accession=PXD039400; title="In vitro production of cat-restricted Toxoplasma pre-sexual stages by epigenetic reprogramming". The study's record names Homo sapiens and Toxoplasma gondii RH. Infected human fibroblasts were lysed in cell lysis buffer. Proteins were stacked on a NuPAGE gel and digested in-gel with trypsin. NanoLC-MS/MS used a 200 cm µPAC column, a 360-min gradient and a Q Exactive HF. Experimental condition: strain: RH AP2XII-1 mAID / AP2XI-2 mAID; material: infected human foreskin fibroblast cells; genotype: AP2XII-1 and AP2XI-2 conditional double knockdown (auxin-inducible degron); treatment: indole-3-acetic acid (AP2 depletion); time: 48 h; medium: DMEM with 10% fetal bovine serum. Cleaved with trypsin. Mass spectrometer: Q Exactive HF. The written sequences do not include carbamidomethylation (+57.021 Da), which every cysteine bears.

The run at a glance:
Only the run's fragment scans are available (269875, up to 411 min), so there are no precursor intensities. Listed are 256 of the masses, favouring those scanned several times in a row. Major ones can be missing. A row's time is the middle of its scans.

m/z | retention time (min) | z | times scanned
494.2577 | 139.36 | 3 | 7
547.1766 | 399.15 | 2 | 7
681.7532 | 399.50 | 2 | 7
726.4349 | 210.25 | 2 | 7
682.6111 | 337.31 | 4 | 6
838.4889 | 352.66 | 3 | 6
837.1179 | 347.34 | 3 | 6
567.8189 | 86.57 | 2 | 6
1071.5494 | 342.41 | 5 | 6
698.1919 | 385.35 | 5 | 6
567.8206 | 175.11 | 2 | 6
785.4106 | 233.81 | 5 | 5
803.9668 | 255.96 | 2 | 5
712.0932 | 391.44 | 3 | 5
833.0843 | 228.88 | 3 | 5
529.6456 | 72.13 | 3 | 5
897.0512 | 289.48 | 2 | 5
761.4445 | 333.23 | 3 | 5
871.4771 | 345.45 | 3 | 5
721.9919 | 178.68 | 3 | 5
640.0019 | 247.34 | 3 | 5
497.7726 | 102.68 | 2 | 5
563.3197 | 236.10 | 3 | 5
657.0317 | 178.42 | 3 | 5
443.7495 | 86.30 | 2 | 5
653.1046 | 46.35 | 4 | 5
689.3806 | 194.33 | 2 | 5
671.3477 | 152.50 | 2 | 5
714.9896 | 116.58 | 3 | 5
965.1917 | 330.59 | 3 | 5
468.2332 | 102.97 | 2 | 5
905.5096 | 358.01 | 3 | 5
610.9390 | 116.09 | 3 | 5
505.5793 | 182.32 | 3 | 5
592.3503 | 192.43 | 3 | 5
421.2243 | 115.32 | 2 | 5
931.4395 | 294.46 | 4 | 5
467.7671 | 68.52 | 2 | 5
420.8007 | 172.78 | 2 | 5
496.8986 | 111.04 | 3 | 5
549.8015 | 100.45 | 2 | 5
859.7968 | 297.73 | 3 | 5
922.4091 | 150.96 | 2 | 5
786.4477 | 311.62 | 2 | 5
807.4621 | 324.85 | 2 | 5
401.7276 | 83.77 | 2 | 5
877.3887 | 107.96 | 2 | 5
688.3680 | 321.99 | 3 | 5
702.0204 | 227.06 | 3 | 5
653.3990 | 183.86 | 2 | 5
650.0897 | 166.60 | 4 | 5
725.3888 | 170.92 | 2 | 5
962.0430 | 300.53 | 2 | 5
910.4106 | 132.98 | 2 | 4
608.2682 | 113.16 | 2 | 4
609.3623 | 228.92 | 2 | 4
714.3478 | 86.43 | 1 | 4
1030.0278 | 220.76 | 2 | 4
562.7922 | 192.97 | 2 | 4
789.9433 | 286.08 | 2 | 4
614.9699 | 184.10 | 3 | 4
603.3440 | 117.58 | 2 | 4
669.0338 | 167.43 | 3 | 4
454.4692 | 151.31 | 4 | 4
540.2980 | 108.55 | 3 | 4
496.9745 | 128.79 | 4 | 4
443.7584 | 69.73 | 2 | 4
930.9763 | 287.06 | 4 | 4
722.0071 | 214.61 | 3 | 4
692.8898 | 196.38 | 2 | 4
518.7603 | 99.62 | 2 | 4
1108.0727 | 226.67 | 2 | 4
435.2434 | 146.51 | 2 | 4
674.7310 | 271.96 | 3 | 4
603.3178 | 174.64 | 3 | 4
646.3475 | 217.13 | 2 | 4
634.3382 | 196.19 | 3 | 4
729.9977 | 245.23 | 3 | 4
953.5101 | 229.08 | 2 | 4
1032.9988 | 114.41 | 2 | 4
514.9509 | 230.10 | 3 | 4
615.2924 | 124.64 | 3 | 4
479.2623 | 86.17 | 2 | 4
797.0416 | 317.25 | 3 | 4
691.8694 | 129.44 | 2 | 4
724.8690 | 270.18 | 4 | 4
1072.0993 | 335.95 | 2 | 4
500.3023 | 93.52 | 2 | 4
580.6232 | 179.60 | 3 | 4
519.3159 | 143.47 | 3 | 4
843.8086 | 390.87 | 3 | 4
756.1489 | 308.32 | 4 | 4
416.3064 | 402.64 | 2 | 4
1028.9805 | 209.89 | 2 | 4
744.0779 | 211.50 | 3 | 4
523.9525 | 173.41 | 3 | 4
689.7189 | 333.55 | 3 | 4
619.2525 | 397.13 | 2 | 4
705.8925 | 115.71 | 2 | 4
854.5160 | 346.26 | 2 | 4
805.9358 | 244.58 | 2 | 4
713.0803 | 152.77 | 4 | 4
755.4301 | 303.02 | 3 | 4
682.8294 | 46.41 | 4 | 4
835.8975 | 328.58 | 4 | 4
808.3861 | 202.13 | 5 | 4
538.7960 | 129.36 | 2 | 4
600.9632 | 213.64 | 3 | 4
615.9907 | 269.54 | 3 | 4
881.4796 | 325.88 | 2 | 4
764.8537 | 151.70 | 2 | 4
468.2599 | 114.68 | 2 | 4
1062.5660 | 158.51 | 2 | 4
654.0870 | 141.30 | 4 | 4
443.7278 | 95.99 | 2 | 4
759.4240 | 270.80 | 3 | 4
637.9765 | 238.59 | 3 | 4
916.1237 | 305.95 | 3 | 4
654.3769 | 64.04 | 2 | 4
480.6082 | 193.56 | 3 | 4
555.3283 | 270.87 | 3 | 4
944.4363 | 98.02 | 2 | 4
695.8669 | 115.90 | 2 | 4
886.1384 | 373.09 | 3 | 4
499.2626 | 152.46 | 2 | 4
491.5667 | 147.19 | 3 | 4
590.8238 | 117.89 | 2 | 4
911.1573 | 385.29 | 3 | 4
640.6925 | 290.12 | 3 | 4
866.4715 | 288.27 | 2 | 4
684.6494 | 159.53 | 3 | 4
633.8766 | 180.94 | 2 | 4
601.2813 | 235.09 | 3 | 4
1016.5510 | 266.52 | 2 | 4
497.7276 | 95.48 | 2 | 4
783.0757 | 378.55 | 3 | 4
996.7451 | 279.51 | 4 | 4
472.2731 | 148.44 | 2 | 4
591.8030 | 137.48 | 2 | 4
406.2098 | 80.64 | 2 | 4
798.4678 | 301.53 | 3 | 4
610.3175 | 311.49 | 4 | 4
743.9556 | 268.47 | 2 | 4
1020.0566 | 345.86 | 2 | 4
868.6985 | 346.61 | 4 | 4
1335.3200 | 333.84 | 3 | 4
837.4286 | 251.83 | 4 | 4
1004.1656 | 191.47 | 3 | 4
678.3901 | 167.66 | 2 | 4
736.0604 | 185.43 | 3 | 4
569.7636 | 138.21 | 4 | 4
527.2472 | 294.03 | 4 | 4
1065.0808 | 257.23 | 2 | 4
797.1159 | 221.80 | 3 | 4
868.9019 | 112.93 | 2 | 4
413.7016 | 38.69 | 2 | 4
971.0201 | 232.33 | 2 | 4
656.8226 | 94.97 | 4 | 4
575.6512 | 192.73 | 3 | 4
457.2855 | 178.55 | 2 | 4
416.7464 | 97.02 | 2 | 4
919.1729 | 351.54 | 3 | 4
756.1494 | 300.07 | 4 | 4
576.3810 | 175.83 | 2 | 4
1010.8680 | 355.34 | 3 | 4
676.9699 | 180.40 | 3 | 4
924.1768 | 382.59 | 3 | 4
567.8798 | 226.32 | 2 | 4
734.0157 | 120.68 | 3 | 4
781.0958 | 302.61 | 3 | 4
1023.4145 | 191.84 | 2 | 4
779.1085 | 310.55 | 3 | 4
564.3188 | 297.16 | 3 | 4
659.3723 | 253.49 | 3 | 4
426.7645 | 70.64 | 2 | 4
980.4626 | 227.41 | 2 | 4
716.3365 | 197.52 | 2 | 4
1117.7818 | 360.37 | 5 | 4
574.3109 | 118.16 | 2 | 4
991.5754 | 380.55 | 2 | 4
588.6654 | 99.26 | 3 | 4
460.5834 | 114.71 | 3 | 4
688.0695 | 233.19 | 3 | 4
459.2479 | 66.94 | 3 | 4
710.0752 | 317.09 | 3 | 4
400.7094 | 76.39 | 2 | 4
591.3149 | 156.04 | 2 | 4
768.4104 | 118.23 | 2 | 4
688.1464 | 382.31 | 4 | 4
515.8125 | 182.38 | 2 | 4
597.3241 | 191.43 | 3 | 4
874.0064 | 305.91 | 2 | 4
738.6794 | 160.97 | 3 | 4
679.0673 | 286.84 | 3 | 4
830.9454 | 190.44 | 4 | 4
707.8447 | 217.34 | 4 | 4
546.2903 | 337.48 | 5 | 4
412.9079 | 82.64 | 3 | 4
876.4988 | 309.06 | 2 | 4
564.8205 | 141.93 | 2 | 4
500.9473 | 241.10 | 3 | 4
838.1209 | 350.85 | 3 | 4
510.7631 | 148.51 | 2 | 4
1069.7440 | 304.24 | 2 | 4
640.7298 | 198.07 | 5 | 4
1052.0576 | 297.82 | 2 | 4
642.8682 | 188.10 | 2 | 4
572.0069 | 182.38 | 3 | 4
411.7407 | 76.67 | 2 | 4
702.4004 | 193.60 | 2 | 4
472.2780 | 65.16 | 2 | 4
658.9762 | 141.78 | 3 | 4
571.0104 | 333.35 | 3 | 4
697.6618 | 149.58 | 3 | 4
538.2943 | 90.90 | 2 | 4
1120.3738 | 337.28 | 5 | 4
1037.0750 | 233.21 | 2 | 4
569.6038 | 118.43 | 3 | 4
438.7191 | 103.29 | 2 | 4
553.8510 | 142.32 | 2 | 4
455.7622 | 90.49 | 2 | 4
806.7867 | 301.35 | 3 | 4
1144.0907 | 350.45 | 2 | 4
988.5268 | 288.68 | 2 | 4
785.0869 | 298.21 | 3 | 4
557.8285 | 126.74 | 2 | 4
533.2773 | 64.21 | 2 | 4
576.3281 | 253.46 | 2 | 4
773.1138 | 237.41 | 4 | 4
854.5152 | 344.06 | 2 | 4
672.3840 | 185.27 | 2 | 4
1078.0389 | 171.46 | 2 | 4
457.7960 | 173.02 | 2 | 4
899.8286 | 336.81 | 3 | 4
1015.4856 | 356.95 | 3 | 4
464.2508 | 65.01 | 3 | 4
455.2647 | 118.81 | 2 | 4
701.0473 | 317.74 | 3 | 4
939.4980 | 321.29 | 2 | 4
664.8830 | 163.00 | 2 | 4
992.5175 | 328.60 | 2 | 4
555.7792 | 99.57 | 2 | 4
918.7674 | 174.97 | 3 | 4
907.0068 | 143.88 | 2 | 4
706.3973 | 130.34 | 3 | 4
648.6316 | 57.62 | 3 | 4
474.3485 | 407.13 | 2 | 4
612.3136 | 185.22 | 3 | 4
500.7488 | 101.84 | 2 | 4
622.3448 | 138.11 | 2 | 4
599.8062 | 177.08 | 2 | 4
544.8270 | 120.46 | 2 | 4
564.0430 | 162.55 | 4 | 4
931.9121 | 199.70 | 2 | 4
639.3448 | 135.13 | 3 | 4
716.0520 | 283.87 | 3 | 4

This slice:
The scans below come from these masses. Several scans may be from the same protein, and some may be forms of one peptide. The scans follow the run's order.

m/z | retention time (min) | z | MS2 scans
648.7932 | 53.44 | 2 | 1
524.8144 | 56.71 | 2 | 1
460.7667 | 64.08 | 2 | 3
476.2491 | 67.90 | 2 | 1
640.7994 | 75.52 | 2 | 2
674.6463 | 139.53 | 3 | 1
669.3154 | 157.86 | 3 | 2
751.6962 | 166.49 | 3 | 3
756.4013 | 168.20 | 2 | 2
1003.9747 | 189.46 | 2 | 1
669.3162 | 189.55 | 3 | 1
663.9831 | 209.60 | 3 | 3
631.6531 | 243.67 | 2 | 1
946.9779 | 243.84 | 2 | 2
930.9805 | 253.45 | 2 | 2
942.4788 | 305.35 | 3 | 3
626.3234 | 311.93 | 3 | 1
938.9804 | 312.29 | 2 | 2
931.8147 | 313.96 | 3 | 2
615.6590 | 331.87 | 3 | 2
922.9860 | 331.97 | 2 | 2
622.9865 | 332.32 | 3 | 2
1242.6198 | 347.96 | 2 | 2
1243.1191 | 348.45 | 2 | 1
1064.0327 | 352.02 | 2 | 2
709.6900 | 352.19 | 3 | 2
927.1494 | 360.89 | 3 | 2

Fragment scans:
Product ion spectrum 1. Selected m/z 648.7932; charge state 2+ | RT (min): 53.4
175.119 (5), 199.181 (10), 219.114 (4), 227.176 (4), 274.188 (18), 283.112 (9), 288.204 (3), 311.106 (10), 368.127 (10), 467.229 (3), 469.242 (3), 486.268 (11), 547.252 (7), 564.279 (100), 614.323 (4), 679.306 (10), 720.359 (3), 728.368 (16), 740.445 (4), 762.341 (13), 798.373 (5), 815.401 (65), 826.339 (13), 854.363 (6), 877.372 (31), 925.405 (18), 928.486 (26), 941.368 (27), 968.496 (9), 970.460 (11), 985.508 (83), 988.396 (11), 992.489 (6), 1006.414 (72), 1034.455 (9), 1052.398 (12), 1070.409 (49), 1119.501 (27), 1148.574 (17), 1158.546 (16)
Assignment: ILEDM(+15.99)DPYER
Match confidence: high
Other contenders: none close
From: cAMP-dependent protein kinase regulatory subunit (BN1205_089740, A0A0F7UTU3, Toxoplasma gondii)
Matched peaks:
175.119  y1
199.181  a2
227.176  b2
467.229  y3
547.252  y4-NH3
564.279  y4
679.306  y5
762.341  y6-CH4SO
826.339  y6
877.372  y7-CH4SO
941.368  y7
1006.414  y8-CH4SO
1052.398  y8-H2O
1070.409  y8
1119.501  y9-CH4SO
Apparently also in the isolation window: M(+15.99)YGLSNQPDVR, charge 2, m/z 648.31; its peaks: y2 274.188, b2 311.106, b3 368.127, y4 486.268, y5 614.323, y6 728.368, y7 815.401, y8 928.486, y9 985.508, y10 1148.574

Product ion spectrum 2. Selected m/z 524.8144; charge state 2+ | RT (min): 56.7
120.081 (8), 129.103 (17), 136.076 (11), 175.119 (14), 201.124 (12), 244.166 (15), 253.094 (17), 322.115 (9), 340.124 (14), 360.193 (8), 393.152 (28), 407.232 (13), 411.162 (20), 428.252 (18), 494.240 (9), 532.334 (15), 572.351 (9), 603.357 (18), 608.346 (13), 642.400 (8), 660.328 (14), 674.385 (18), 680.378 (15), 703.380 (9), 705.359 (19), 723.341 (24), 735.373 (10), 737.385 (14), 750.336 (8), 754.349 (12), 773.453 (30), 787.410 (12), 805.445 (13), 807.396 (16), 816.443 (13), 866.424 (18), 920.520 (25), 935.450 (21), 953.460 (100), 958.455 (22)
Assignment: KFVAPVYPK
Match confidence: high
Other contenders: none close
From: cAMP-dependent protein kinase regulatory subunit (BN1205_089740, A0A0F7UTU3, Toxoplasma gondii)
Matched peaks:
120.081  imm. F
129.103  y1-H2O
136.076  imm. Y
244.166  y2
360.193  internal PVY
407.232  y3
603.357  y5
642.400  b6
674.385  y6
773.453  y7
805.445  b7
920.520  y8

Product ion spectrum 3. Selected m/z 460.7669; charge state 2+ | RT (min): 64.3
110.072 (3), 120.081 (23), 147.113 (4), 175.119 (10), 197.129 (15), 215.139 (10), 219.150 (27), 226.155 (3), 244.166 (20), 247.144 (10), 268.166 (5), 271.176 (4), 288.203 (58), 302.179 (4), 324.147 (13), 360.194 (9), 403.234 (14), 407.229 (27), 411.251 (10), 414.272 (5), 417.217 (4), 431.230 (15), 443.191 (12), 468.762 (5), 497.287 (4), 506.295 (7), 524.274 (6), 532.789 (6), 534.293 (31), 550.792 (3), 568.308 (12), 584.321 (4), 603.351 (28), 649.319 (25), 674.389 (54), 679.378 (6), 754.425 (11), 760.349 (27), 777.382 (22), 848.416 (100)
Against scan 2, this peptide measures about 128.09 Da lighter. Shared peaks include that scan's y2, y3, y5 and y6.
Assignment: FVAPVYPK
Match confidence: high
Other contenders: none close
From: cAMP-dependent protein kinase regulatory subunit (BN1205_089740, A0A0F7UTU3, Toxoplasma gondii)
Matched peaks:
120.081  imm. F
147.113  y1
219.150  a2
226.155  y2-H2O
244.166  y2
247.144  b2
268.166  internal VAP
302.179  y5(2+)
360.194  internal PVY
407.229  y3
431.230  internal APVY
506.295  y4
603.351  y5
674.389  y6

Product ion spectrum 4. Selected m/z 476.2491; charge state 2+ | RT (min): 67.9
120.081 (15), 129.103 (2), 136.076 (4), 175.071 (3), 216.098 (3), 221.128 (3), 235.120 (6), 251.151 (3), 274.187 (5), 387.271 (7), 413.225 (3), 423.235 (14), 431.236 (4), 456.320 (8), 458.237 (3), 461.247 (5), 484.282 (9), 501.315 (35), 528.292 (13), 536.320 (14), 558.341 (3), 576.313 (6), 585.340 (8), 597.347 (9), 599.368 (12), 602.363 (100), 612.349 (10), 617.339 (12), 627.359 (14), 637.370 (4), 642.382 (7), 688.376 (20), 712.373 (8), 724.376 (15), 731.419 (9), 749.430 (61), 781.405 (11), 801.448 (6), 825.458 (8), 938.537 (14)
Assignment: DSFTNIVR
Match confidence: high
Other contenders: none close
From: cAMP-dependent protein kinase regulatory subunit (BN1205_089740, A0A0F7UTU3, Toxoplasma gondii)
Matched peaks:
120.081  imm. F
175.071  a2
216.098  internal TN
274.187  y2
387.271  y3
501.315  y4
585.340  y5-NH3
602.363  y5
731.419  y6-H2O
749.430  y6

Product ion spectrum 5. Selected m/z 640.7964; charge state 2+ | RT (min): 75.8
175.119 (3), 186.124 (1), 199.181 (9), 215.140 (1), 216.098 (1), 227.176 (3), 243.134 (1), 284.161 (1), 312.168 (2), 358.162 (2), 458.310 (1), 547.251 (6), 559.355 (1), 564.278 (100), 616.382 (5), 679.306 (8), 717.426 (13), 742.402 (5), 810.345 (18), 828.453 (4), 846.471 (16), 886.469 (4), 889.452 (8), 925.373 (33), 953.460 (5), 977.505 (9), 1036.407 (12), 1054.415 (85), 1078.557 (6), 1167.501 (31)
Compared with scan 1, the neutral mass is about 15.99 Da lighter. Recurring here: scan 1's b2, y1, y4 and y5. Shifted by that mass: that scan's y6 to 810.345, y7 to 925.373, y8 to 1054.415.
Assignment: ILEDMDPYER
Match confidence: high
Other contenders: none close
From: cAMP-dependent protein kinase regulatory subunit (BN1205_089740, A0A0F7UTU3, Toxoplasma gondii)
Matched peaks:
175.119  y1
199.181  a2
215.140  internal LE-CO
227.176  b2
243.134  internal LE
358.162  internal LED
547.251  y4-NH3
564.278  y4
679.306  y5
810.345  y6
925.373  y7
1036.407  y8-H2O
1054.415  y8
1167.501  y9

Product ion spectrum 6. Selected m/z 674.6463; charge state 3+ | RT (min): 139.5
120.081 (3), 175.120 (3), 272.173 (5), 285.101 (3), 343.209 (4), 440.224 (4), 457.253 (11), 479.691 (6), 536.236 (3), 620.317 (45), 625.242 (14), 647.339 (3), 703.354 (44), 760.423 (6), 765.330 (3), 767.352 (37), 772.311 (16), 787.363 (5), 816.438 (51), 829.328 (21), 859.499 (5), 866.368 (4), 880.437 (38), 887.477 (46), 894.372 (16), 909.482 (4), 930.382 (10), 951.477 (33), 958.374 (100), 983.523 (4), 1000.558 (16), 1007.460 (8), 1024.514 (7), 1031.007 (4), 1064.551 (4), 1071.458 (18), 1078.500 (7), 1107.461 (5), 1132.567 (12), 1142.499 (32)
Assignment: M(+15.99)HPGDAFGELALM(+15.99)YNAPR
Match confidence: high
Other contenders: none close
From: cAMP-dependent protein kinase regulatory subunit (BN1205_089740, A0A0F7UTU3, Toxoplasma gondii)
Matched peaks:
120.081  imm. F
175.120  y1
272.173  y2
285.101  b2
343.209  y3
440.224  y4-NH3
457.253  y4
479.691  b9(2+)
536.236  b10(2+)
620.317  y5
625.242  b6
703.354  y6-CH4SO
765.330  b8-CH4SO
767.352  y6
772.311  b7
816.438  y7-CH4SO
829.328  b8
880.437  y7
887.477  y8-CH4SO
894.372  b9-CH4SO
930.382  a9
951.477  y8
958.374  b9
1000.558  y9-CH4SO
1007.460  b10-CH4SO
1064.551  y9
1071.458  b10
1078.500  b11-CH4SO
1142.499  b11

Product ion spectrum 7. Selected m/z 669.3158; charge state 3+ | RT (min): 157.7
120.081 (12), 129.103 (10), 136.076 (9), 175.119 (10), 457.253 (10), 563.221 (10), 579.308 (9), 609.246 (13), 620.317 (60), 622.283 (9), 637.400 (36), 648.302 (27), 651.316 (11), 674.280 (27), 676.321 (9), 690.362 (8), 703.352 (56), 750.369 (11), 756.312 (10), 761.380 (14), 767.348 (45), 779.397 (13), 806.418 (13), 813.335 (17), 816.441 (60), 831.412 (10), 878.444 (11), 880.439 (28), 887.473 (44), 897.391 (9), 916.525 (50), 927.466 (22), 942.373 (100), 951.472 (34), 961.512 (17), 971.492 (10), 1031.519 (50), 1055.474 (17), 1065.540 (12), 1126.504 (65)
Compared with scan 6, the neutral mass is about 15.99 Da lighter. Shared peaks include that scan's y1, y4, y5, y6, y7 and y8. Moved by the same mass: that scan's b6 to 609.246, b7 to 756.312, b8 to 813.335, b9 to 942.373, b10 to 1055.474.
Assignment: MHPGDAFGELALM(+15.99)YNAPR
Match confidence: high
Other contenders: none close
From: cAMP-dependent protein kinase regulatory subunit (BN1205_089740, A0A0F7UTU3, Toxoplasma gondii)
Matched peaks:
120.081  imm. F
136.076  imm. Y
175.119  y1
457.253  y4
609.246  b6
620.317  y5
703.352  y6-CH4SO
756.312  b7
767.348  y6
813.335  b8
816.441  y7-CH4SO
880.439  y7
887.473  y8-CH4SO
942.373  b9
951.472  y8
1055.474  b10
1126.504  b11

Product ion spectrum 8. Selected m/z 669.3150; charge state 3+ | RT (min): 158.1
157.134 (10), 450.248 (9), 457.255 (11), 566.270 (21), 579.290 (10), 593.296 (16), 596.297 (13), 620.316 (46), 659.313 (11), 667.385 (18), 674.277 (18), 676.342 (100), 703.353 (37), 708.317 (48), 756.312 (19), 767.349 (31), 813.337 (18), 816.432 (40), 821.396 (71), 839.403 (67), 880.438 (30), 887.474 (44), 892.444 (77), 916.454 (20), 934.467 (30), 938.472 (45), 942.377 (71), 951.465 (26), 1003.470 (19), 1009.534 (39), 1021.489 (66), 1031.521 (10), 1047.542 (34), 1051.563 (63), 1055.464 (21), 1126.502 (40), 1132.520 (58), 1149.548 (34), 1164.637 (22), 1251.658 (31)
Same precursor as scan 7 and at about the same time. The peaks in common include scan 7's b9, b10, b11, y4, y5, y6, y7 and y8.
Assignment: MHPGDAFGELALM(+15.99)YNAPR
Match confidence: fairly high
Other contenders: none close
From: cAMP-dependent protein kinase regulatory subunit (BN1205_089740, A0A0F7UTU3, Toxoplasma gondii)
Matched peaks:
457.255  y4
620.316  y5
703.353  y6-CH4SO
756.312  b7
767.349  y6
813.337  b8
816.432  y7-CH4SO
880.438  y7
887.474  y8-CH4SO
942.377  b9
951.465  y8
1003.470  p(2+)
1047.542  y9-NH3
1055.464  b10
1126.502  b11

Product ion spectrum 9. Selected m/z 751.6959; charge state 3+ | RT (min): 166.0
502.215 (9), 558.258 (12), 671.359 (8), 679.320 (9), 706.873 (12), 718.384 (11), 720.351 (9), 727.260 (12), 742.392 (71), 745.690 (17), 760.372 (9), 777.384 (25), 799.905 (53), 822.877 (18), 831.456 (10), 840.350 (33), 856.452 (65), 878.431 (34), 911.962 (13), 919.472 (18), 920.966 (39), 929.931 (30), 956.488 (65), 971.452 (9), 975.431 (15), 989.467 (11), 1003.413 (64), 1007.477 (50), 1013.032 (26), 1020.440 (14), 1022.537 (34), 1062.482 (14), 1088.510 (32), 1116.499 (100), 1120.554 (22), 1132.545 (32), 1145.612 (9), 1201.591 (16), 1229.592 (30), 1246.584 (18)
Assignment: QGDDGDRLYLIETGEVDVMK
Match confidence: fairly high
Other contenders: none close
From: cAMP-dependent protein kinase regulatory subunit (BN1205_089740, A0A0F7UTU3, Toxoplasma gondii)
Matched peaks:
502.215  b9-NH3(2+)
558.258  b10-H2O(2+)
679.320  b12-H2O(2+)
720.351  y6
727.260  b7-NH3
745.690  p-H2O(3+)
777.384  y7
822.877  b15-H2O(2+)
840.350  b8-NH3
878.431  y8
919.472  y16(2+)
929.931  b17-H2O(2+)
989.467  y9-H2O
1003.413  b9-NH3
1007.477  y9
1020.440  b9
1116.499  b10-NH3
1120.554  y10
1229.592  b11-NH3

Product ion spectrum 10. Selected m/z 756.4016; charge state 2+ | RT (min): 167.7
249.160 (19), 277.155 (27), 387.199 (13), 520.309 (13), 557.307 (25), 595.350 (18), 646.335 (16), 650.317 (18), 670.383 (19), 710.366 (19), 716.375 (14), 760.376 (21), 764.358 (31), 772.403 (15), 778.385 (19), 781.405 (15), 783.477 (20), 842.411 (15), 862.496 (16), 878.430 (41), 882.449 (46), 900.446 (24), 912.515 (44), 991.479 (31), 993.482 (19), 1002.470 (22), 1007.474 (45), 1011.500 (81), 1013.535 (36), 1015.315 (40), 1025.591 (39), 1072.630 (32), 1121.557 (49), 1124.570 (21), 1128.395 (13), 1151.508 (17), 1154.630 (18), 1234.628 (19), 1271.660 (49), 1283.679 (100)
Assignment: LYLIETGEVDVMK at M+2
Match confidence: medium
Other contenders: none close
From: cAMP-dependent protein kinase regulatory subunit (BN1205_089740, A0A0F7UTU3, Toxoplasma gondii), if the peptide is right
Matched peaks:
249.160  a2
277.155  b2
878.430  y8
1007.474  y9

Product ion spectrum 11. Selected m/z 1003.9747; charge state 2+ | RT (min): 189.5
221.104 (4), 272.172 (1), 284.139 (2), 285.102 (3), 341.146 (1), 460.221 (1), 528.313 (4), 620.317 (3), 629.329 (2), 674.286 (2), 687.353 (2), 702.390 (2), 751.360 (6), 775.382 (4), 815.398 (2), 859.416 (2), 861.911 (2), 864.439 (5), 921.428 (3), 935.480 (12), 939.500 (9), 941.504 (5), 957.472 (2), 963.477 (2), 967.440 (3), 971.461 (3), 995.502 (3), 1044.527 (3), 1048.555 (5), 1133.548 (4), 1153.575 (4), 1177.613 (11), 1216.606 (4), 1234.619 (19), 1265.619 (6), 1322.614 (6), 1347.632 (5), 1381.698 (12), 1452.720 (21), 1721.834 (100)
Assignment: M(+15.99)HPGDAFGELALMYNAPR at M+1
Match confidence: high
Other contenders: none close
From: cAMP-dependent protein kinase regulatory subunit (BN1205_089740, A0A0F7UTU3, Toxoplasma gondii)
Matched peaks:
221.104  b2-CH4SO
272.172  y2
285.102  b2
341.146  internal PGDA
620.317  y5
751.360  y6
775.382  y14-H2O(2+)
864.439  y7
921.428  y17-NH3(2+)
935.480  y8
1048.555  y9
1177.613  y10
1216.606  y11-H2O
1234.619  y11
1322.614  b13-CH4SO
1381.698  y12
1452.720  y13
1721.834  y16

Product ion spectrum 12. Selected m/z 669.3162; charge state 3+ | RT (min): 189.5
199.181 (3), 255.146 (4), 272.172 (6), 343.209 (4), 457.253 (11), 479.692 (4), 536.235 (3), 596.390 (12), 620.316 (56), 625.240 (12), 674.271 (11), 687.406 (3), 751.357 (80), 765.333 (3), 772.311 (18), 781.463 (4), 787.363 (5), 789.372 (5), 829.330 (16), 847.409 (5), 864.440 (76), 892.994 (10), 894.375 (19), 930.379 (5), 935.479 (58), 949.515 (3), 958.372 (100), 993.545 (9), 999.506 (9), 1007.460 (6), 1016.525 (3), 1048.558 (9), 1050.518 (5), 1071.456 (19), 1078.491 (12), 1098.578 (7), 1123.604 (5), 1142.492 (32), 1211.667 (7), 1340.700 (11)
Against scan 6, this peptide measures about 15.99 Da lighter. Shared peaks include that scan's b9(2+), b10, b10(2+), b11, y2, y3, y4 and y5. Moved by the same mass: scan 6's y6 to 751.357, y7 to 864.440, y8 to 935.479, y9 to 1048.558.
Assignment: M(+15.99)HPGDAFGELALMYNAPR
Match confidence: high
Other contenders: none close
From: cAMP-dependent protein kinase regulatory subunit (BN1205_089740, A0A0F7UTU3, Toxoplasma gondii)
Matched peaks:
255.146  y2-NH3
272.172  y2
343.209  y3
457.253  y4
479.692  b9(2+)
536.235  b10(2+)
620.316  y5
625.240  b6
751.357  y6
765.333  b8-CH4SO
772.311  b7
829.330  b8
847.409  y7-NH3
864.440  y7
894.375  b9-CH4SO
930.379  a9
935.479  y8
958.372  b9
1007.460  b10-CH4SO
1048.558  y9
1071.456  b10
1078.491  b11-CH4SO
1142.492  b11

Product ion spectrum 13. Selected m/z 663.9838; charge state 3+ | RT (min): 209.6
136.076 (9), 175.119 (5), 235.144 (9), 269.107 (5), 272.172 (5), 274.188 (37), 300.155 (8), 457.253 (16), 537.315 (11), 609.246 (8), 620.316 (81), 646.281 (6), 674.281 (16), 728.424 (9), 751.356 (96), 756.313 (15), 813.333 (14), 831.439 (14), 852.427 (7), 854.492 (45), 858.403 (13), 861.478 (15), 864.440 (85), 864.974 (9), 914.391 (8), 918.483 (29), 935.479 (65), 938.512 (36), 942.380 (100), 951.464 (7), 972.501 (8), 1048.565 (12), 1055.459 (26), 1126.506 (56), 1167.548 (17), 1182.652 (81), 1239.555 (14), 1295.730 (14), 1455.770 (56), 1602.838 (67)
Relative to scan 8, the neutral mass is about 15.99 Da lighter. Shared peaks include that scan's b7, b8, b9, b10, b11, y4 and y5. Shifted by that mass: that scan's y6 to 751.356, y7 to 864.440, y8 to 935.479.
Assignment: MHPGDAFGELALMYNAPR
Match confidence: high
Other contenders: none close
From: cAMP-dependent protein kinase regulatory subunit (BN1205_089740, A0A0F7UTU3, Toxoplasma gondii)
Matched peaks:
136.076  imm. Y
175.119  y1
269.107  b2
272.172  y2
300.155  internal GEL
457.253  y4
609.246  b6
620.316  y5
751.356  y6
756.313  b7
813.333  b8
864.440  y7
935.479  y8
942.380  b9
1048.565  y9
1055.459  b10
1126.506  b11

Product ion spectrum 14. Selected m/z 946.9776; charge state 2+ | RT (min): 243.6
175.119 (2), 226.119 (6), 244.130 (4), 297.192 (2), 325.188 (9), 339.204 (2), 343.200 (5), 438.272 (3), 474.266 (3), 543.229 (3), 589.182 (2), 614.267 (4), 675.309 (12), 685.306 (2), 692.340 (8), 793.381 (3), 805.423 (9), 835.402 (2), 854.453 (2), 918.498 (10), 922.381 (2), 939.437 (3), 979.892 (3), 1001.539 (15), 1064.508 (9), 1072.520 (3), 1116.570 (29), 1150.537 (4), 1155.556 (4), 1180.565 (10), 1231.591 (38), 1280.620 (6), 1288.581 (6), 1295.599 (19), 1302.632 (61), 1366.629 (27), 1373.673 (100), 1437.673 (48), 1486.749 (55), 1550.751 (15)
Assignment: AATVIAADDM(+15.99)LLW(+31.99)ALDR
Match confidence: fairly high
Other contenders: none close
From: cAMP-dependent protein kinase regulatory subunit (BN1205_089740, A0A0F7UTU3, Toxoplasma gondii)
Matched peaks:
175.119  y1
226.119  b3-H2O
244.130  b3
325.188  b4-H2O
343.200  b4
438.272  b5-H2O
474.266  y4
675.309  y5-NH3
692.340  y5
805.423  y6
918.498  y7
1001.539  y8-CH4SO
1116.570  y9-CH4SO
1180.565  y9
1231.591  y10-CH4SO
1295.599  y10
1302.632  y11-CH4SO
1366.629  y11
1373.673  y12-CH4SO
1437.673  y12
1486.749  y13-CH4SO
1550.751  y13

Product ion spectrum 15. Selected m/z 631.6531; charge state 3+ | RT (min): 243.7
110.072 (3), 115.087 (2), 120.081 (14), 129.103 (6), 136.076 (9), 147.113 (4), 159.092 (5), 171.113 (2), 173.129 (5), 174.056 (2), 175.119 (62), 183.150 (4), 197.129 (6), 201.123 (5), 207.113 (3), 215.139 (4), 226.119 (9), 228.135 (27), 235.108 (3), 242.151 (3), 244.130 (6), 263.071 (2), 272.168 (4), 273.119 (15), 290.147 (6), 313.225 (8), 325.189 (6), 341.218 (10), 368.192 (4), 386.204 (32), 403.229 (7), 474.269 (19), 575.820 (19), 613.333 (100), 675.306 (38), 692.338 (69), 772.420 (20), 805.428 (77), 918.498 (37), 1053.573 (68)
Same neutral mass as scan 14, at another charge and at about the same time. Shared peaks include scan 14's b3, y1, y4, y5, y6 and y7.
Assignment: AATVIAADDM(+15.99)LLW(+31.99)ALDR
Match confidence: fairly high
Other contenders: none close
From: cAMP-dependent protein kinase regulatory subunit (BN1205_089740, A0A0F7UTU3, Toxoplasma gondii)
Matched peaks:
115.087  a2
159.092  imm. W
173.129  internal TV-CO
175.119  y1
201.123  internal TV
226.119  b3-H2O
244.130  b3
263.071  internal DM(+15.99)
273.119  y2-NH3
290.147  y2
325.189  b4-H2O
386.204  y3-NH3
403.229  y3
474.269  y4
675.306  y5-NH3
692.338  y5
805.428  y6
918.498  y7

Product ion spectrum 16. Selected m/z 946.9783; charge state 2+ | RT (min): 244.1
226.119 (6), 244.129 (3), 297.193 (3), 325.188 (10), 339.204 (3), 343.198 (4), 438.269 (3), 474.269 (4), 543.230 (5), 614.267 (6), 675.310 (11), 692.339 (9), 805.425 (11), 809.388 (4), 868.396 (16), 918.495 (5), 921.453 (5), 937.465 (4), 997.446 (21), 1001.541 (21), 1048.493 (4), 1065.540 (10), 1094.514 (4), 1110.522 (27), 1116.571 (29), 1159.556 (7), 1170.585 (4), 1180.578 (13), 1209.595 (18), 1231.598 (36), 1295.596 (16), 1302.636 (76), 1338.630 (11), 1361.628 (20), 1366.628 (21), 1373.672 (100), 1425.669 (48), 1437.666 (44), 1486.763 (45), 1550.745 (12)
Same precursor as scan 14. Shared peaks include scan 14's y5, y6, y7, y9, y10, y11, y12 and y13.
Assignment: AATVIAADDM(+15.99)LLW(+31.99)ALDR
Match confidence: fairly high
Other contenders: none close
From: cAMP-dependent protein kinase regulatory subunit (BN1205_089740, A0A0F7UTU3, Toxoplasma gondii)
Matched peaks:
226.119  b3-H2O
244.129  b3
325.188  b4-H2O
343.198  b4
438.269  b5-H2O
474.269  y4
675.310  y5-NH3
692.339  y5
805.425  y6
918.495  y7
1001.541  y8-CH4SO
1065.540  y8
1116.571  y9-CH4SO
1180.578  y9
1231.598  y10-CH4SO
1295.596  y10
1302.636  y11-CH4SO
1366.628  y11
1373.672  y12-CH4SO
1437.666  y12
1486.763  y13-CH4SO
1550.745  y13

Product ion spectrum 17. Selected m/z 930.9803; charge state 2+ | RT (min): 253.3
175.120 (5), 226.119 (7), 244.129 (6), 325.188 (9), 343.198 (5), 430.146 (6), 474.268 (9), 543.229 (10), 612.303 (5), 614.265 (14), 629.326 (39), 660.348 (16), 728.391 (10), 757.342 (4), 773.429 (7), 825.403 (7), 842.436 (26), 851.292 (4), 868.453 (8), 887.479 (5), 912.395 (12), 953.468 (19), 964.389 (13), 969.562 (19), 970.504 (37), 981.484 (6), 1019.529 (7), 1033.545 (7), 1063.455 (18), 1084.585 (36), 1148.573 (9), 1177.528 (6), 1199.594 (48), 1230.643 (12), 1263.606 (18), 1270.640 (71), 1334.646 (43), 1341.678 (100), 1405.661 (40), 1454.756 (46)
Against scan 15, this peptide measures about 31.99 Da lighter. Shared peaks include that scan's b3, y1 and y4. Shifted by that mass: scan 15's y5 to 660.348, y6 to 773.429.
Assignment: AATVIAADDM(+15.99)LLWALDR
Match confidence: high
Other contenders: none close
From: cAMP-dependent protein kinase regulatory subunit (BN1205_089740, A0A0F7UTU3, Toxoplasma gondii)
Matched peaks:
175.120  y1
226.119  b3-H2O
244.129  b3
325.188  b4-H2O
343.198  b4
474.268  y4
660.348  y5
773.429  y6
1033.545  y8
1084.585  y9-CH4SO
1148.573  y9
1263.606  y10
1270.640  y11-CH4SO
1334.646  y11
1341.678  y12-CH4SO
1405.661  y12
1454.756  y13-CH4SO

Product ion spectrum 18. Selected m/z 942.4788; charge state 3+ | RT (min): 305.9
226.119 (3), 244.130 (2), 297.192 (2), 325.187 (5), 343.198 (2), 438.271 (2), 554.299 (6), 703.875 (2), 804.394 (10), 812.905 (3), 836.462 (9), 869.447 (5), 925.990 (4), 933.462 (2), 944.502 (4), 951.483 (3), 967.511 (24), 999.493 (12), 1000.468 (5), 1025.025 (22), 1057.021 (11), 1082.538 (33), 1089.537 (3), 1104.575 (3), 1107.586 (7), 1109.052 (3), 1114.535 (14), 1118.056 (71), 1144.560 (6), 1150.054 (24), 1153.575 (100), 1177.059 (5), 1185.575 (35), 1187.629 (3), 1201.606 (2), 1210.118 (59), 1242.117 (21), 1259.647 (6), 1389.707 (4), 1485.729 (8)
Relative to scan 14, the neutral mass is about 932.47 Da heavier. The peaks in common include that scan's b3 and b4. Shifted by that mass: that scan's y1 to 1107.586 (y9 here).
Assignment: AATVIAADDM(+15.99)LLW(+31.99)ALDRDSFTNIVR
Match confidence: fairly high
Other contenders: none close
From: cAMP-dependent protein kinase regulatory subunit (BN1205_089740, A0A0F7UTU3, Toxoplasma gondii)
Matched peaks:
226.119  b3-H2O
244.130  b3
325.187  b4-H2O
343.198  b4
438.271  b5-H2O
554.299  y9(2+)
703.875  y12(2+)
804.394  y13-NH3(2+)
812.905  y13(2+)
836.462  y7
869.447  y14(2+)
925.990  y15(2+)
951.483  y8
967.511  y16-CH4SO(2+)
999.493  y16(2+)
1025.025  y17-CH4SO(2+)
1057.021  y17(2+)
1082.538  y18-CH4SO(2+)
1107.586  y9
1114.535  y18(2+)
1118.056  y19-CH4SO(2+)
1150.054  y19(2+)
1153.575  y20-CH4SO(2+)
1177.059  y20-NH3(2+)
1185.575  y20(2+)
1201.606  b12
1210.118  y21-CH4SO(2+)
1242.117  y21(2+)
1389.707  y12-NH3

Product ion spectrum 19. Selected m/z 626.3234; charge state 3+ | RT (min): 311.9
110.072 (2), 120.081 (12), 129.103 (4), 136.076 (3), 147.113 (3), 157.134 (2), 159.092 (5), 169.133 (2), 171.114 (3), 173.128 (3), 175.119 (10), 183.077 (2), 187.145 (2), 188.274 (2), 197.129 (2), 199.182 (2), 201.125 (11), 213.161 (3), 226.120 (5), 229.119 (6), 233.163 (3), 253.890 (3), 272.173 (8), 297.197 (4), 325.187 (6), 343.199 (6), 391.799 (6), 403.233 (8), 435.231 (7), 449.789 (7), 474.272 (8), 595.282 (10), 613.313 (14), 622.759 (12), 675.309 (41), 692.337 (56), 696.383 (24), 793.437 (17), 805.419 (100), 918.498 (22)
Assignment: AATVIAADDMLLW(+31.99)ALDR
Match confidence: low
Other contenders: none close
From: cAMP-dependent protein kinase regulatory subunit (BN1205_089740, A0A0F7UTU3, Toxoplasma gondii), if the peptide is right
Matched peaks:
159.092  imm. W
173.128  internal TV-CO
175.119  y1
201.125  internal TV
213.161  internal VI
226.120  b3-H2O
229.119  internal LD
325.187  b4-H2O
343.199  b4
403.233  y3
474.272  y4
675.309  y5-NH3
692.337  y5
805.419  y6
918.498  y7

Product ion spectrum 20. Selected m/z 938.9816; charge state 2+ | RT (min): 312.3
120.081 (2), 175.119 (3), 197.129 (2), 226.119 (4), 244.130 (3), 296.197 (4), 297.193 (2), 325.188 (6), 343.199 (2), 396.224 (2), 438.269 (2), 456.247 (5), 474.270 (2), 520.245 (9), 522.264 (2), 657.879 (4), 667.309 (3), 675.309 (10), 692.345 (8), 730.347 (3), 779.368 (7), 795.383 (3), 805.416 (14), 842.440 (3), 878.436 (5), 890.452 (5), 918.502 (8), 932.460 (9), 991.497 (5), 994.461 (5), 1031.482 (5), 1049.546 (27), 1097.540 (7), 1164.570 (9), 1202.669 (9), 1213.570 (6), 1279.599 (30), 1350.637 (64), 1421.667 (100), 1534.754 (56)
Relative to scan 15, the neutral mass is about 15.99 Da lighter. Recurring here: scan 15's b3, y1, y4, y5, y6 and y7.
Assignment: AATVIAADDMLLW(+31.99)ALDR
Match confidence: fairly high
Other contenders: none close
From: cAMP-dependent protein kinase regulatory subunit (BN1205_089740, A0A0F7UTU3, Toxoplasma gondii)
Matched peaks:
175.119  y1
226.119  b3-H2O
244.130  b3
325.188  b4-H2O
343.199  b4
438.269  b5-H2O
474.270  y4
667.309  y11-NH3(2+)
675.309  y5-NH3
692.345  y5
805.416  y6
918.502  y7
1049.546  y8
1164.570  y9
1279.599  y10
1350.637  y11
1421.667  y12
1534.754  y13

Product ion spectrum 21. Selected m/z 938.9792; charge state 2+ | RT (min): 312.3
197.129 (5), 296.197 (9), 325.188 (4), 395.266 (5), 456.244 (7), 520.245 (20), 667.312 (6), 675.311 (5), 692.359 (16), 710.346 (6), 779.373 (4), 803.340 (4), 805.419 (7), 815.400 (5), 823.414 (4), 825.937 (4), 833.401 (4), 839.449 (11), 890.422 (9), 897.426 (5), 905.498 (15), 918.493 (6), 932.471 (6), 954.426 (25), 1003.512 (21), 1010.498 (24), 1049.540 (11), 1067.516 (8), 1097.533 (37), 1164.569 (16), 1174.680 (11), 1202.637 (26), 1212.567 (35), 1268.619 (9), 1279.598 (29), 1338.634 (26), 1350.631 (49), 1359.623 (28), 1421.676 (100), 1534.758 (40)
Same precursor as scan 20 and at about the same time. Shared peaks include that scan's y6, y7, y8, y9, y10, y11, y12 and y13.
Assignment: AATVIAADDMLLW(+31.99)ALDR
Match confidence: medium
Other contenders: none close
From: cAMP-dependent protein kinase regulatory subunit (BN1205_089740, A0A0F7UTU3, Toxoplasma gondii), if the peptide is right
Matched peaks:
325.188  b4-H2O
667.312  y11-NH3(2+)
675.311  y5-NH3
805.419  y6
918.493  y7
1049.540  y8
1164.569  y9
1279.598  y10
1350.631  y11
1421.676  y12
1534.758  y13

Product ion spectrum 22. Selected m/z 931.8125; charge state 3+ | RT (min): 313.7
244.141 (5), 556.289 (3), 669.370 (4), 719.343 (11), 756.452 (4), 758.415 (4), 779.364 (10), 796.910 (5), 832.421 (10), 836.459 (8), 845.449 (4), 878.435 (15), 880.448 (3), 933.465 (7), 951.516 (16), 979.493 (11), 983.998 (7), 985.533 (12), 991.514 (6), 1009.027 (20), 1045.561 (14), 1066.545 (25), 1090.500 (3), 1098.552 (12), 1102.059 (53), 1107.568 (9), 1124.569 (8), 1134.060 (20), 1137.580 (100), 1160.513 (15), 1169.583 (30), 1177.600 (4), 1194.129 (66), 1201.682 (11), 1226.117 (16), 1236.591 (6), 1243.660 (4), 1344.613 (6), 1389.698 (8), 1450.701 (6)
Against scan 18, the neutral mass is about 32.00 Da lighter. Recurring here: that scan's y7. Moved by the same mass, divided by the ion's charge: that scan's y13(2+) to 796.910, y18(2+) to 1098.552, y19(2+) to 1134.060, y20(2+) to 1169.583, y21(2+) to 1226.117.
Assignment: AATVIAADDM(+15.99)LLWALDRDSFTNIVR
Match confidence: fairly high
Other contenders: none close
From: cAMP-dependent protein kinase regulatory subunit (BN1205_089740, A0A0F7UTU3, Toxoplasma gondii)
Matched peaks:
796.910  y13(2+)
836.459  y7
933.465  y8-H2O
979.493  b18(2+)
1066.545  y18-CH4SO(2+)
1098.552  y18(2+)
1102.059  y19-CH4SO(2+)
1134.060  y19(2+)
1137.580  y20-CH4SO(2+)
1169.583  y20(2+)
1194.129  y21-CH4SO(2+)
1226.117  y21(2+)
1389.698  y12-NH3
Apparently also in the isolation window: AIHYALNCCGLAGGVEQFISDICPK, charge 3, m/z 931.78; its peaks: b5 556.289, b6 669.370, y6 719.343, y7 832.421, y10 1236.591, b12 1344.613

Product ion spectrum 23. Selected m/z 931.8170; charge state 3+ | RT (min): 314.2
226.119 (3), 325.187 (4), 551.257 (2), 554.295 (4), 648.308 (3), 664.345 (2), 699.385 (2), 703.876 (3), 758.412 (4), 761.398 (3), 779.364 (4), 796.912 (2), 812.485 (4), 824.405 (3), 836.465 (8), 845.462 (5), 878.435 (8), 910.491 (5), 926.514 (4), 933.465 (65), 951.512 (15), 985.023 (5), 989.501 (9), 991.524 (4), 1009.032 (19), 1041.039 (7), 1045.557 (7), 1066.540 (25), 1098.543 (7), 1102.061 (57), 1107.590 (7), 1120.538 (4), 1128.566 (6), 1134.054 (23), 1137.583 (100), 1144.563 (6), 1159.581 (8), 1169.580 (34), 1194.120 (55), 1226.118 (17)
The same precursor as scan 22. Shared peaks include scan 22's y7, y13(2+), y18(2+), y19(2+), y20(2+) and y21(2+).
Assignment: AATVIAADDM(+15.99)LLWALDRDSFTNIVR
Match confidence: fairly high
Other contenders: none close
From: cAMP-dependent protein kinase regulatory subunit (BN1205_089740, A0A0F7UTU3, Toxoplasma gondii)
Matched peaks:
226.119  b3-H2O
325.187  b4-H2O
554.295  y9(2+)
703.876  y12(2+)
796.912  y13(2+)
836.465  y7
933.465  y8-H2O
1009.032  y17-CH4SO(2+)
1041.039  y17(2+)
1066.540  y18-CH4SO(2+)
1098.543  y18(2+)
1102.061  y19-CH4SO(2+)
1107.590  y9
1134.054  y19(2+)
1137.583  y20-CH4SO(2+)
1169.580  y20(2+)
1194.120  y21-CH4SO(2+)
1226.118  y21(2+)

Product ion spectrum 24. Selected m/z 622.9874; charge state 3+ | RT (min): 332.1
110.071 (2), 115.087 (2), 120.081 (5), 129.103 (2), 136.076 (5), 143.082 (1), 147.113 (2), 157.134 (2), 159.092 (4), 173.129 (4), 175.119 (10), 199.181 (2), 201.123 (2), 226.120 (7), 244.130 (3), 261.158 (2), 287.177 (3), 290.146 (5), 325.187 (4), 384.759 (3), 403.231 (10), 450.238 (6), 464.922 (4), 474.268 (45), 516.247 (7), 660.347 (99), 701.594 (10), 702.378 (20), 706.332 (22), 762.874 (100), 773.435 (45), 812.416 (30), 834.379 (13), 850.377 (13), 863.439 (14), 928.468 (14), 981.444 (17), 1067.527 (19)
Compared with scan 17, the neutral mass is about 5.99 Da heavier. Recurring here: that scan's b3, y1, y4, y5 and y6.
Assignment: AATVIAADDMLLWALDR, carrying a sodium ion in place of a proton (+21.982 Da) at an undetermined site
Match confidence: fairly high
Other contenders: none close
From: cAMP-dependent protein kinase regulatory subunit (BN1205_089740, A0A0F7UTU3, Toxoplasma gondii)
Matched peaks:
115.087  a2
143.082  b2
159.092  imm. W
173.129  internal TV-CO
175.119  y1
201.123  internal TV
226.120  b3-H2O
244.130  b3
290.146  y2
325.187  b4-H2O
403.231  y3
474.268  y4
660.347  y5
706.332  y12(2+)
762.874  y13(2+)
773.435  y6
812.416  y14(2+)
981.444  b10

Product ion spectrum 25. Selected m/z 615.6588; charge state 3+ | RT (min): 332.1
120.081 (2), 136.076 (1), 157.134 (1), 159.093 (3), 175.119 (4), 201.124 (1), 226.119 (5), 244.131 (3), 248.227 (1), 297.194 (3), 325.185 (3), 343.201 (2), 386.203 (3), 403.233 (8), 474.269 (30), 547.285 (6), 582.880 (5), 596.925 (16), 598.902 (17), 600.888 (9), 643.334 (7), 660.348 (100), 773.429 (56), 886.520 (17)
Compared with scan 17, this peptide measures about 15.99 Da lighter. Shared peaks include that scan's b3, b4, y1, y4, y5 and y6.
Assignment: AATVIAADDMLLWALDR
Match confidence: high
Other contenders: none close
From: cAMP-dependent protein kinase regulatory subunit (BN1205_089740, A0A0F7UTU3, Toxoplasma gondii)
Matched peaks:
159.093  imm. W
175.119  y1
201.124  internal TV
226.119  b3-H2O
244.131  b3
325.185  b4-H2O
343.201  b4
386.203  y3-NH3
403.233  y3
474.269  y4
660.348  y5
773.429  y6
886.520  y7

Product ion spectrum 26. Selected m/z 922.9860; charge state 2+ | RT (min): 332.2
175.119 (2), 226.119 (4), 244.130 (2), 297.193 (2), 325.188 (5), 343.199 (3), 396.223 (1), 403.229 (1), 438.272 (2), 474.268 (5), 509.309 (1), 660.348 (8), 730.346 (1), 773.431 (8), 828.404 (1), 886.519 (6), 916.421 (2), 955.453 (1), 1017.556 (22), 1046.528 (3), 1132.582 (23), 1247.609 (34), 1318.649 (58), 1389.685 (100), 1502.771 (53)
Same neutral mass as scan 25, in a different charge state and at about the same time. Recurring here: scan 25's b3, b4, y1, y3, y4, y5, y6 and y7.
Assignment: AATVIAADDMLLWALDR
Match confidence: high
Other contenders: none close
From: cAMP-dependent protein kinase regulatory subunit (BN1205_089740, A0A0F7UTU3, Toxoplasma gondii)
Matched peaks:
175.119  y1
226.119  b3-H2O
244.130  b3
325.188  b4-H2O
343.199  b4
403.229  y3
438.272  b5-H2O
474.268  y4
509.309  b6-H2O
660.348  y5
773.431  y6
828.404  b9
886.519  y7
1017.556  y8
1132.582  y9
1247.609  y10
1318.649  y11
1389.685  y12
1502.771  y13

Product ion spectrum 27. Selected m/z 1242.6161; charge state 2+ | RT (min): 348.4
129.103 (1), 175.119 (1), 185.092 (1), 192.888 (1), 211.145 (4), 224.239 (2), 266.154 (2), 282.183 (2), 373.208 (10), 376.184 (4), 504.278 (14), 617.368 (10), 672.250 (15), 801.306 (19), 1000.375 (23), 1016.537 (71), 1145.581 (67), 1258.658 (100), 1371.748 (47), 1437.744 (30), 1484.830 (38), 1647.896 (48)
Assignment: EGETGDTFYILLEGAAEAIKNDK
Match confidence: fairly high
Other contenders: none close
From: cAMP-dependent protein kinase regulatory subunit (BN1205_089740, A0A0F7UTU3, Toxoplasma gondii)
Matched peaks:
129.103  y1-H2O
376.184  y3
504.278  y4
672.250  b7-H2O
1016.537  y10
1145.581  y11
1258.658  y12
1371.748  y13
1484.830  y14
1647.896  y15

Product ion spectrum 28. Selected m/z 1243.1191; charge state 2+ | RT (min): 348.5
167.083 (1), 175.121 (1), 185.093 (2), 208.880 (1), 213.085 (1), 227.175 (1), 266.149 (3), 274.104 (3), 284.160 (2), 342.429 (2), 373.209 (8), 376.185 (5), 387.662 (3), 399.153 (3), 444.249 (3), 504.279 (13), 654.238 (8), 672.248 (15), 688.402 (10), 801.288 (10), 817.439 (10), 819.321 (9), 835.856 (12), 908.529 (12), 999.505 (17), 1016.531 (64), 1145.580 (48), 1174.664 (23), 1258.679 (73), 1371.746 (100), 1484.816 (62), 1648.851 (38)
Assignment: EGETGDTFYILLEGAAEAIKNDK at M+1
Match confidence: fairly high
Other contenders: none close
From: cAMP-dependent protein kinase regulatory subunit (BN1205_089740, A0A0F7UTU3, Toxoplasma gondii)
Matched peaks:
227.175  internal IL
274.104  internal TGD
376.185  y3
399.153  b4-H2O
504.279  y4
672.248  b7-H2O
688.402  y6
817.439  y7
819.321  b8-H2O
999.505  y10-NH3
1016.531  y10
1145.580  y11
1258.679  y12
1371.746  y13
1484.816  y14

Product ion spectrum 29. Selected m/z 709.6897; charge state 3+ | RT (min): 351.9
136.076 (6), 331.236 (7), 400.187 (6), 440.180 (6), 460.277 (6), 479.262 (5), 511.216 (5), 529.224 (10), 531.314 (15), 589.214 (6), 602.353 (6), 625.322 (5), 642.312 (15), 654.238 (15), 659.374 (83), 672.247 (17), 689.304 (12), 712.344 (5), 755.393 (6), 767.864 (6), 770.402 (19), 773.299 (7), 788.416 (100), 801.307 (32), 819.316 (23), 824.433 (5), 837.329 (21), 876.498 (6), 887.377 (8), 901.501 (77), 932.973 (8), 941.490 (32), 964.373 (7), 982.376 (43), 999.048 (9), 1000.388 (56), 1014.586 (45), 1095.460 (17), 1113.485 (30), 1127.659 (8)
Against scan 27, the neutral mass is about 357.17 Da lighter. Shifted by that mass: scan 27's y10 to 659.374 (y7 here), y11 to 788.416 (y8 here), y12 to 901.501 (y9 here), y13 to 1014.586 (y10 here).
Assignment: EGETGDTFYILLEGAAEAIK
Match confidence: high
Other contenders: none close
From: cAMP-dependent protein kinase regulatory subunit (BN1205_089740, A0A0F7UTU3, Toxoplasma gondii)
Matched peaks:
136.076  imm. Y
331.236  y3
460.277  y4
531.314  y5
589.214  b6
602.353  y6
659.374  y7
672.247  b7-H2O
770.402  y8-H2O
788.416  y8
819.316  b8-H2O
837.329  b8
901.501  y9
982.376  b9-H2O
1000.388  b9
1014.586  y10
1095.460  b10-H2O
1113.485  b10

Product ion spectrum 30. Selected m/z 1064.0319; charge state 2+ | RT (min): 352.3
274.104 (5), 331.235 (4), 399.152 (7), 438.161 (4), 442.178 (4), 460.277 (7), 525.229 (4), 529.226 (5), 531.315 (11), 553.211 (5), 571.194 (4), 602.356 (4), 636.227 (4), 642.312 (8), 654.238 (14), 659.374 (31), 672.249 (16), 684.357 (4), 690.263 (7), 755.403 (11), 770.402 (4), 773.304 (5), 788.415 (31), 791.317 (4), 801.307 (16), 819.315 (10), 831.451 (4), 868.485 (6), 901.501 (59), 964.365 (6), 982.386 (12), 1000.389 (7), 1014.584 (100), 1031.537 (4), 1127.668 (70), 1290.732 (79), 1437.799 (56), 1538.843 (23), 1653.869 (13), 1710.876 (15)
Same neutral mass as scan 29, in a different charge state and at about the same time. Shared peaks include that scan's y3, y4, y5, y6, y7, y8, y9 and y10.
Assignment: EGETGDTFYILLEGAAEAIK
Match confidence: high
Other contenders: none close
From: cAMP-dependent protein kinase regulatory subunit (BN1205_089740, A0A0F7UTU3, Toxoplasma gondii)
Matched peaks:
274.104  internal TGD
331.235  y3
399.152  b4-H2O
460.277  y4
531.315  y5
571.194  b6-H2O
602.356  y6
659.374  y7
672.249  b7-H2O
690.263  b7
770.402  y8-H2O
788.415  y8
819.315  b8-H2O
901.501  y9
982.386  b9-H2O
1000.389  b9
1014.584  y10
1127.668  y11
1290.732  y12
1437.799  y13
1538.843  y14
1653.869  y15

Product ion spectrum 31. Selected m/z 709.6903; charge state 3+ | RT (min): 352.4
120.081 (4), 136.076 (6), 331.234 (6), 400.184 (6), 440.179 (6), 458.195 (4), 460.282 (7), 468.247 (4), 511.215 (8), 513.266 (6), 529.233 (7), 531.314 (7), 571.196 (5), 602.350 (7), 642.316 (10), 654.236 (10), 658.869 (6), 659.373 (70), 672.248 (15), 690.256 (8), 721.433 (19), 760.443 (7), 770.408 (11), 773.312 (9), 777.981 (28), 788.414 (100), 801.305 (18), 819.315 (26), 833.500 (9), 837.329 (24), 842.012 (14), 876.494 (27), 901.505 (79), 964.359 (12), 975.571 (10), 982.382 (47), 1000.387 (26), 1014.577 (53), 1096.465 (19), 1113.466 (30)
The same neutral mass as scan 30, at another charge and at about the same time. Recurring here: that scan's y3, y4, y5, y6, y7, y8, y9 and y10.
Assignment: EGETGDTFYILLEGAAEAIK
Match confidence: high
Other contenders: none close
From: cAMP-dependent protein kinase regulatory subunit (BN1205_089740, A0A0F7UTU3, Toxoplasma gondii)
Matched peaks:
120.081  imm. F
136.076  imm. Y
331.234  y3
460.282  y4
531.314  y5
571.196  b6-H2O
602.350  y6
659.373  y7
672.248  b7-H2O
690.256  b7
770.408  y8-H2O
788.414  y8
819.315  b8-H2O
837.329  b8
901.505  y9
982.382  b9-H2O
1000.387  b9
1014.577  y10
1113.466  b10

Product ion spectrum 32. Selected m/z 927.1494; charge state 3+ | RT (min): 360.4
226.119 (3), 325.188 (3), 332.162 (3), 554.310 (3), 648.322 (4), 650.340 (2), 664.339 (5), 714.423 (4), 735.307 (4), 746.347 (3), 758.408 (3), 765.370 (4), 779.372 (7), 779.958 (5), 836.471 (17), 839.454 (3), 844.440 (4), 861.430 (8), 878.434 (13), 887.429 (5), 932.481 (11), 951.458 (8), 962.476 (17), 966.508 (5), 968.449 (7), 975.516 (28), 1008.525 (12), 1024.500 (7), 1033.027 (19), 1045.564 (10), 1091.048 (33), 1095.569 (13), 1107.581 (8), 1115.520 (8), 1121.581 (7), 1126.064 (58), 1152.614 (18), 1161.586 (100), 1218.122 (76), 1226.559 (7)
Assignment: AATVIAADDMLLWALDRDSFTNIVR at M+2
Match confidence: fairly high
Other contenders: none close
From: cAMP-dependent protein kinase regulatory subunit (BN1205_089740, A0A0F7UTU3, Toxoplasma gondii)
Matched peaks:
226.119  b3-H2O
325.188  b4-H2O
836.471  y7
844.440  y14-H2O(2+)
962.476  b18-H2O(2+)
966.508  y16-H2O(2+)
975.516  y16(2+)
1024.500  y17-NH3(2+)
1033.027  y17(2+)
1107.581  y9
1126.064  y19(2+)
1161.586  y20(2+)
1218.122  y21(2+)

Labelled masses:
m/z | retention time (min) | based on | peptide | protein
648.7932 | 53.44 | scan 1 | ILEDM(+15.99)DPYER | cAMP-dependent protein kinase regulatory subunit (A0A0F7UTU3)
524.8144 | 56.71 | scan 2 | KFVAPVYPK | cAMP-dependent protein kinase regulatory subunit (A0A0F7UTU3)
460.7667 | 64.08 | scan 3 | FVAPVYPK | cAMP-dependent protein kinase regulatory subunit (A0A0F7UTU3)
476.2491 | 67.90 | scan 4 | DSFTNIVR | cAMP-dependent protein kinase regulatory subunit (A0A0F7UTU3)
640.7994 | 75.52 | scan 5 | ILEDMDPYER | cAMP-dependent protein kinase regulatory subunit (A0A0F7UTU3)
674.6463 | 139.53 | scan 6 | M(+15.99)HPGDAFGELALM(+15.99)YNAPR | cAMP-dependent protein kinase regulatory subunit (A0A0F7UTU3)
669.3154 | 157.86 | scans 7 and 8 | MHPGDAFGELALM(+15.99)YNAPR | cAMP-dependent protein kinase regulatory subunit (A0A0F7UTU3)
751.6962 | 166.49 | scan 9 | QGDDGDRLYLIETGEVDVMK | cAMP-dependent protein kinase regulatory subunit (A0A0F7UTU3)
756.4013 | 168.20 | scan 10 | LYLIETGEVDVMK at M+2 (uncertain) | cAMP-dependent protein kinase regulatory subunit (A0A0F7UTU3), if the peptide is right
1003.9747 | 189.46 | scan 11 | M(+15.99)HPGDAFGELALMYNAPR at M+1 | cAMP-dependent protein kinase regulatory subunit (A0A0F7UTU3)
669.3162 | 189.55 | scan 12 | M(+15.99)HPGDAFGELALMYNAPR | cAMP-dependent protein kinase regulatory subunit (A0A0F7UTU3)
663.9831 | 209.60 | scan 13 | MHPGDAFGELALMYNAPR | cAMP-dependent protein kinase regulatory subunit (A0A0F7UTU3)
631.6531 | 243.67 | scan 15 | AATVIAADDM(+15.99)LLW(+31.99)ALDR | cAMP-dependent protein kinase regulatory subunit (A0A0F7UTU3)
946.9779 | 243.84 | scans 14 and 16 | AATVIAADDM(+15.99)LLW(+31.99)ALDR | cAMP-dependent protein kinase regulatory subunit (A0A0F7UTU3)
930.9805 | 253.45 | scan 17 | AATVIAADDM(+15.99)LLWALDR | cAMP-dependent protein kinase regulatory subunit (A0A0F7UTU3)
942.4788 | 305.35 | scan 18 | AATVIAADDM(+15.99)LLW(+31.99)ALDRDSFTNIVR | cAMP-dependent protein kinase regulatory subunit (A0A0F7UTU3)
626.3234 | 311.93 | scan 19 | AATVIAADDMLLW(+31.99)ALDR (only a guess) | cAMP-dependent protein kinase regulatory subunit (A0A0F7UTU3), if the peptide is right
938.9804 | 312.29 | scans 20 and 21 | AATVIAADDMLLW(+31.99)ALDR | cAMP-dependent protein kinase regulatory subunit (A0A0F7UTU3)
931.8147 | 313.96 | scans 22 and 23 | AATVIAADDM(+15.99)LLWALDRDSFTNIVR | cAMP-dependent protein kinase regulatory subunit (A0A0F7UTU3)
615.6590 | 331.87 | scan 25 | AATVIAADDMLLWALDR | cAMP-dependent protein kinase regulatory subunit (A0A0F7UTU3)
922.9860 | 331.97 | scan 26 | AATVIAADDMLLWALDR | cAMP-dependent protein kinase regulatory subunit (A0A0F7UTU3)
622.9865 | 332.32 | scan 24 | AATVIAADDMLLWALDR + a sodium ion in place of a proton (+21.982 Da) (site open) | cAMP-dependent protein kinase regulatory subunit (A0A0F7UTU3)
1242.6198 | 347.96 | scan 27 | EGETGDTFYILLEGAAEAIKNDK | cAMP-dependent protein kinase regulatory subunit (A0A0F7UTU3)
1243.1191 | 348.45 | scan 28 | EGETGDTFYILLEGAAEAIKNDK at M+1 | cAMP-dependent protein kinase regulatory subunit (A0A0F7UTU3)
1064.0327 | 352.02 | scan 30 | EGETGDTFYILLEGAAEAIK | cAMP-dependent protein kinase regulatory subunit (A0A0F7UTU3)
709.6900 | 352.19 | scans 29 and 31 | EGETGDTFYILLEGAAEAIK | cAMP-dependent protein kinase regulatory subunit (A0A0F7UTU3)
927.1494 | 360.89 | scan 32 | AATVIAADDMLLWALDRDSFTNIVR at M+2 | cAMP-dependent protein kinase regulatory subunit (A0A0F7UTU3)

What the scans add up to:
- Scans 1, 2, 3, 4, 5, 6, 7, 8, 9, 11, 12, 13, 14, 15, 16, 17, 18, 20, 22, 23, 24, 25, 26, 27, 28, 29, 30, 31 and 32: 10 peptides of cAMP-dependent protein kinase regulatory subunit (BN1205_089740, A0A0F7UTU3, Toxoplasma gondii). These scans cover residues 108-116, 163-182, 196-238, 257-266 and 287-309 of its 385 residues. Scans 10, 19 and 21 may belong here too.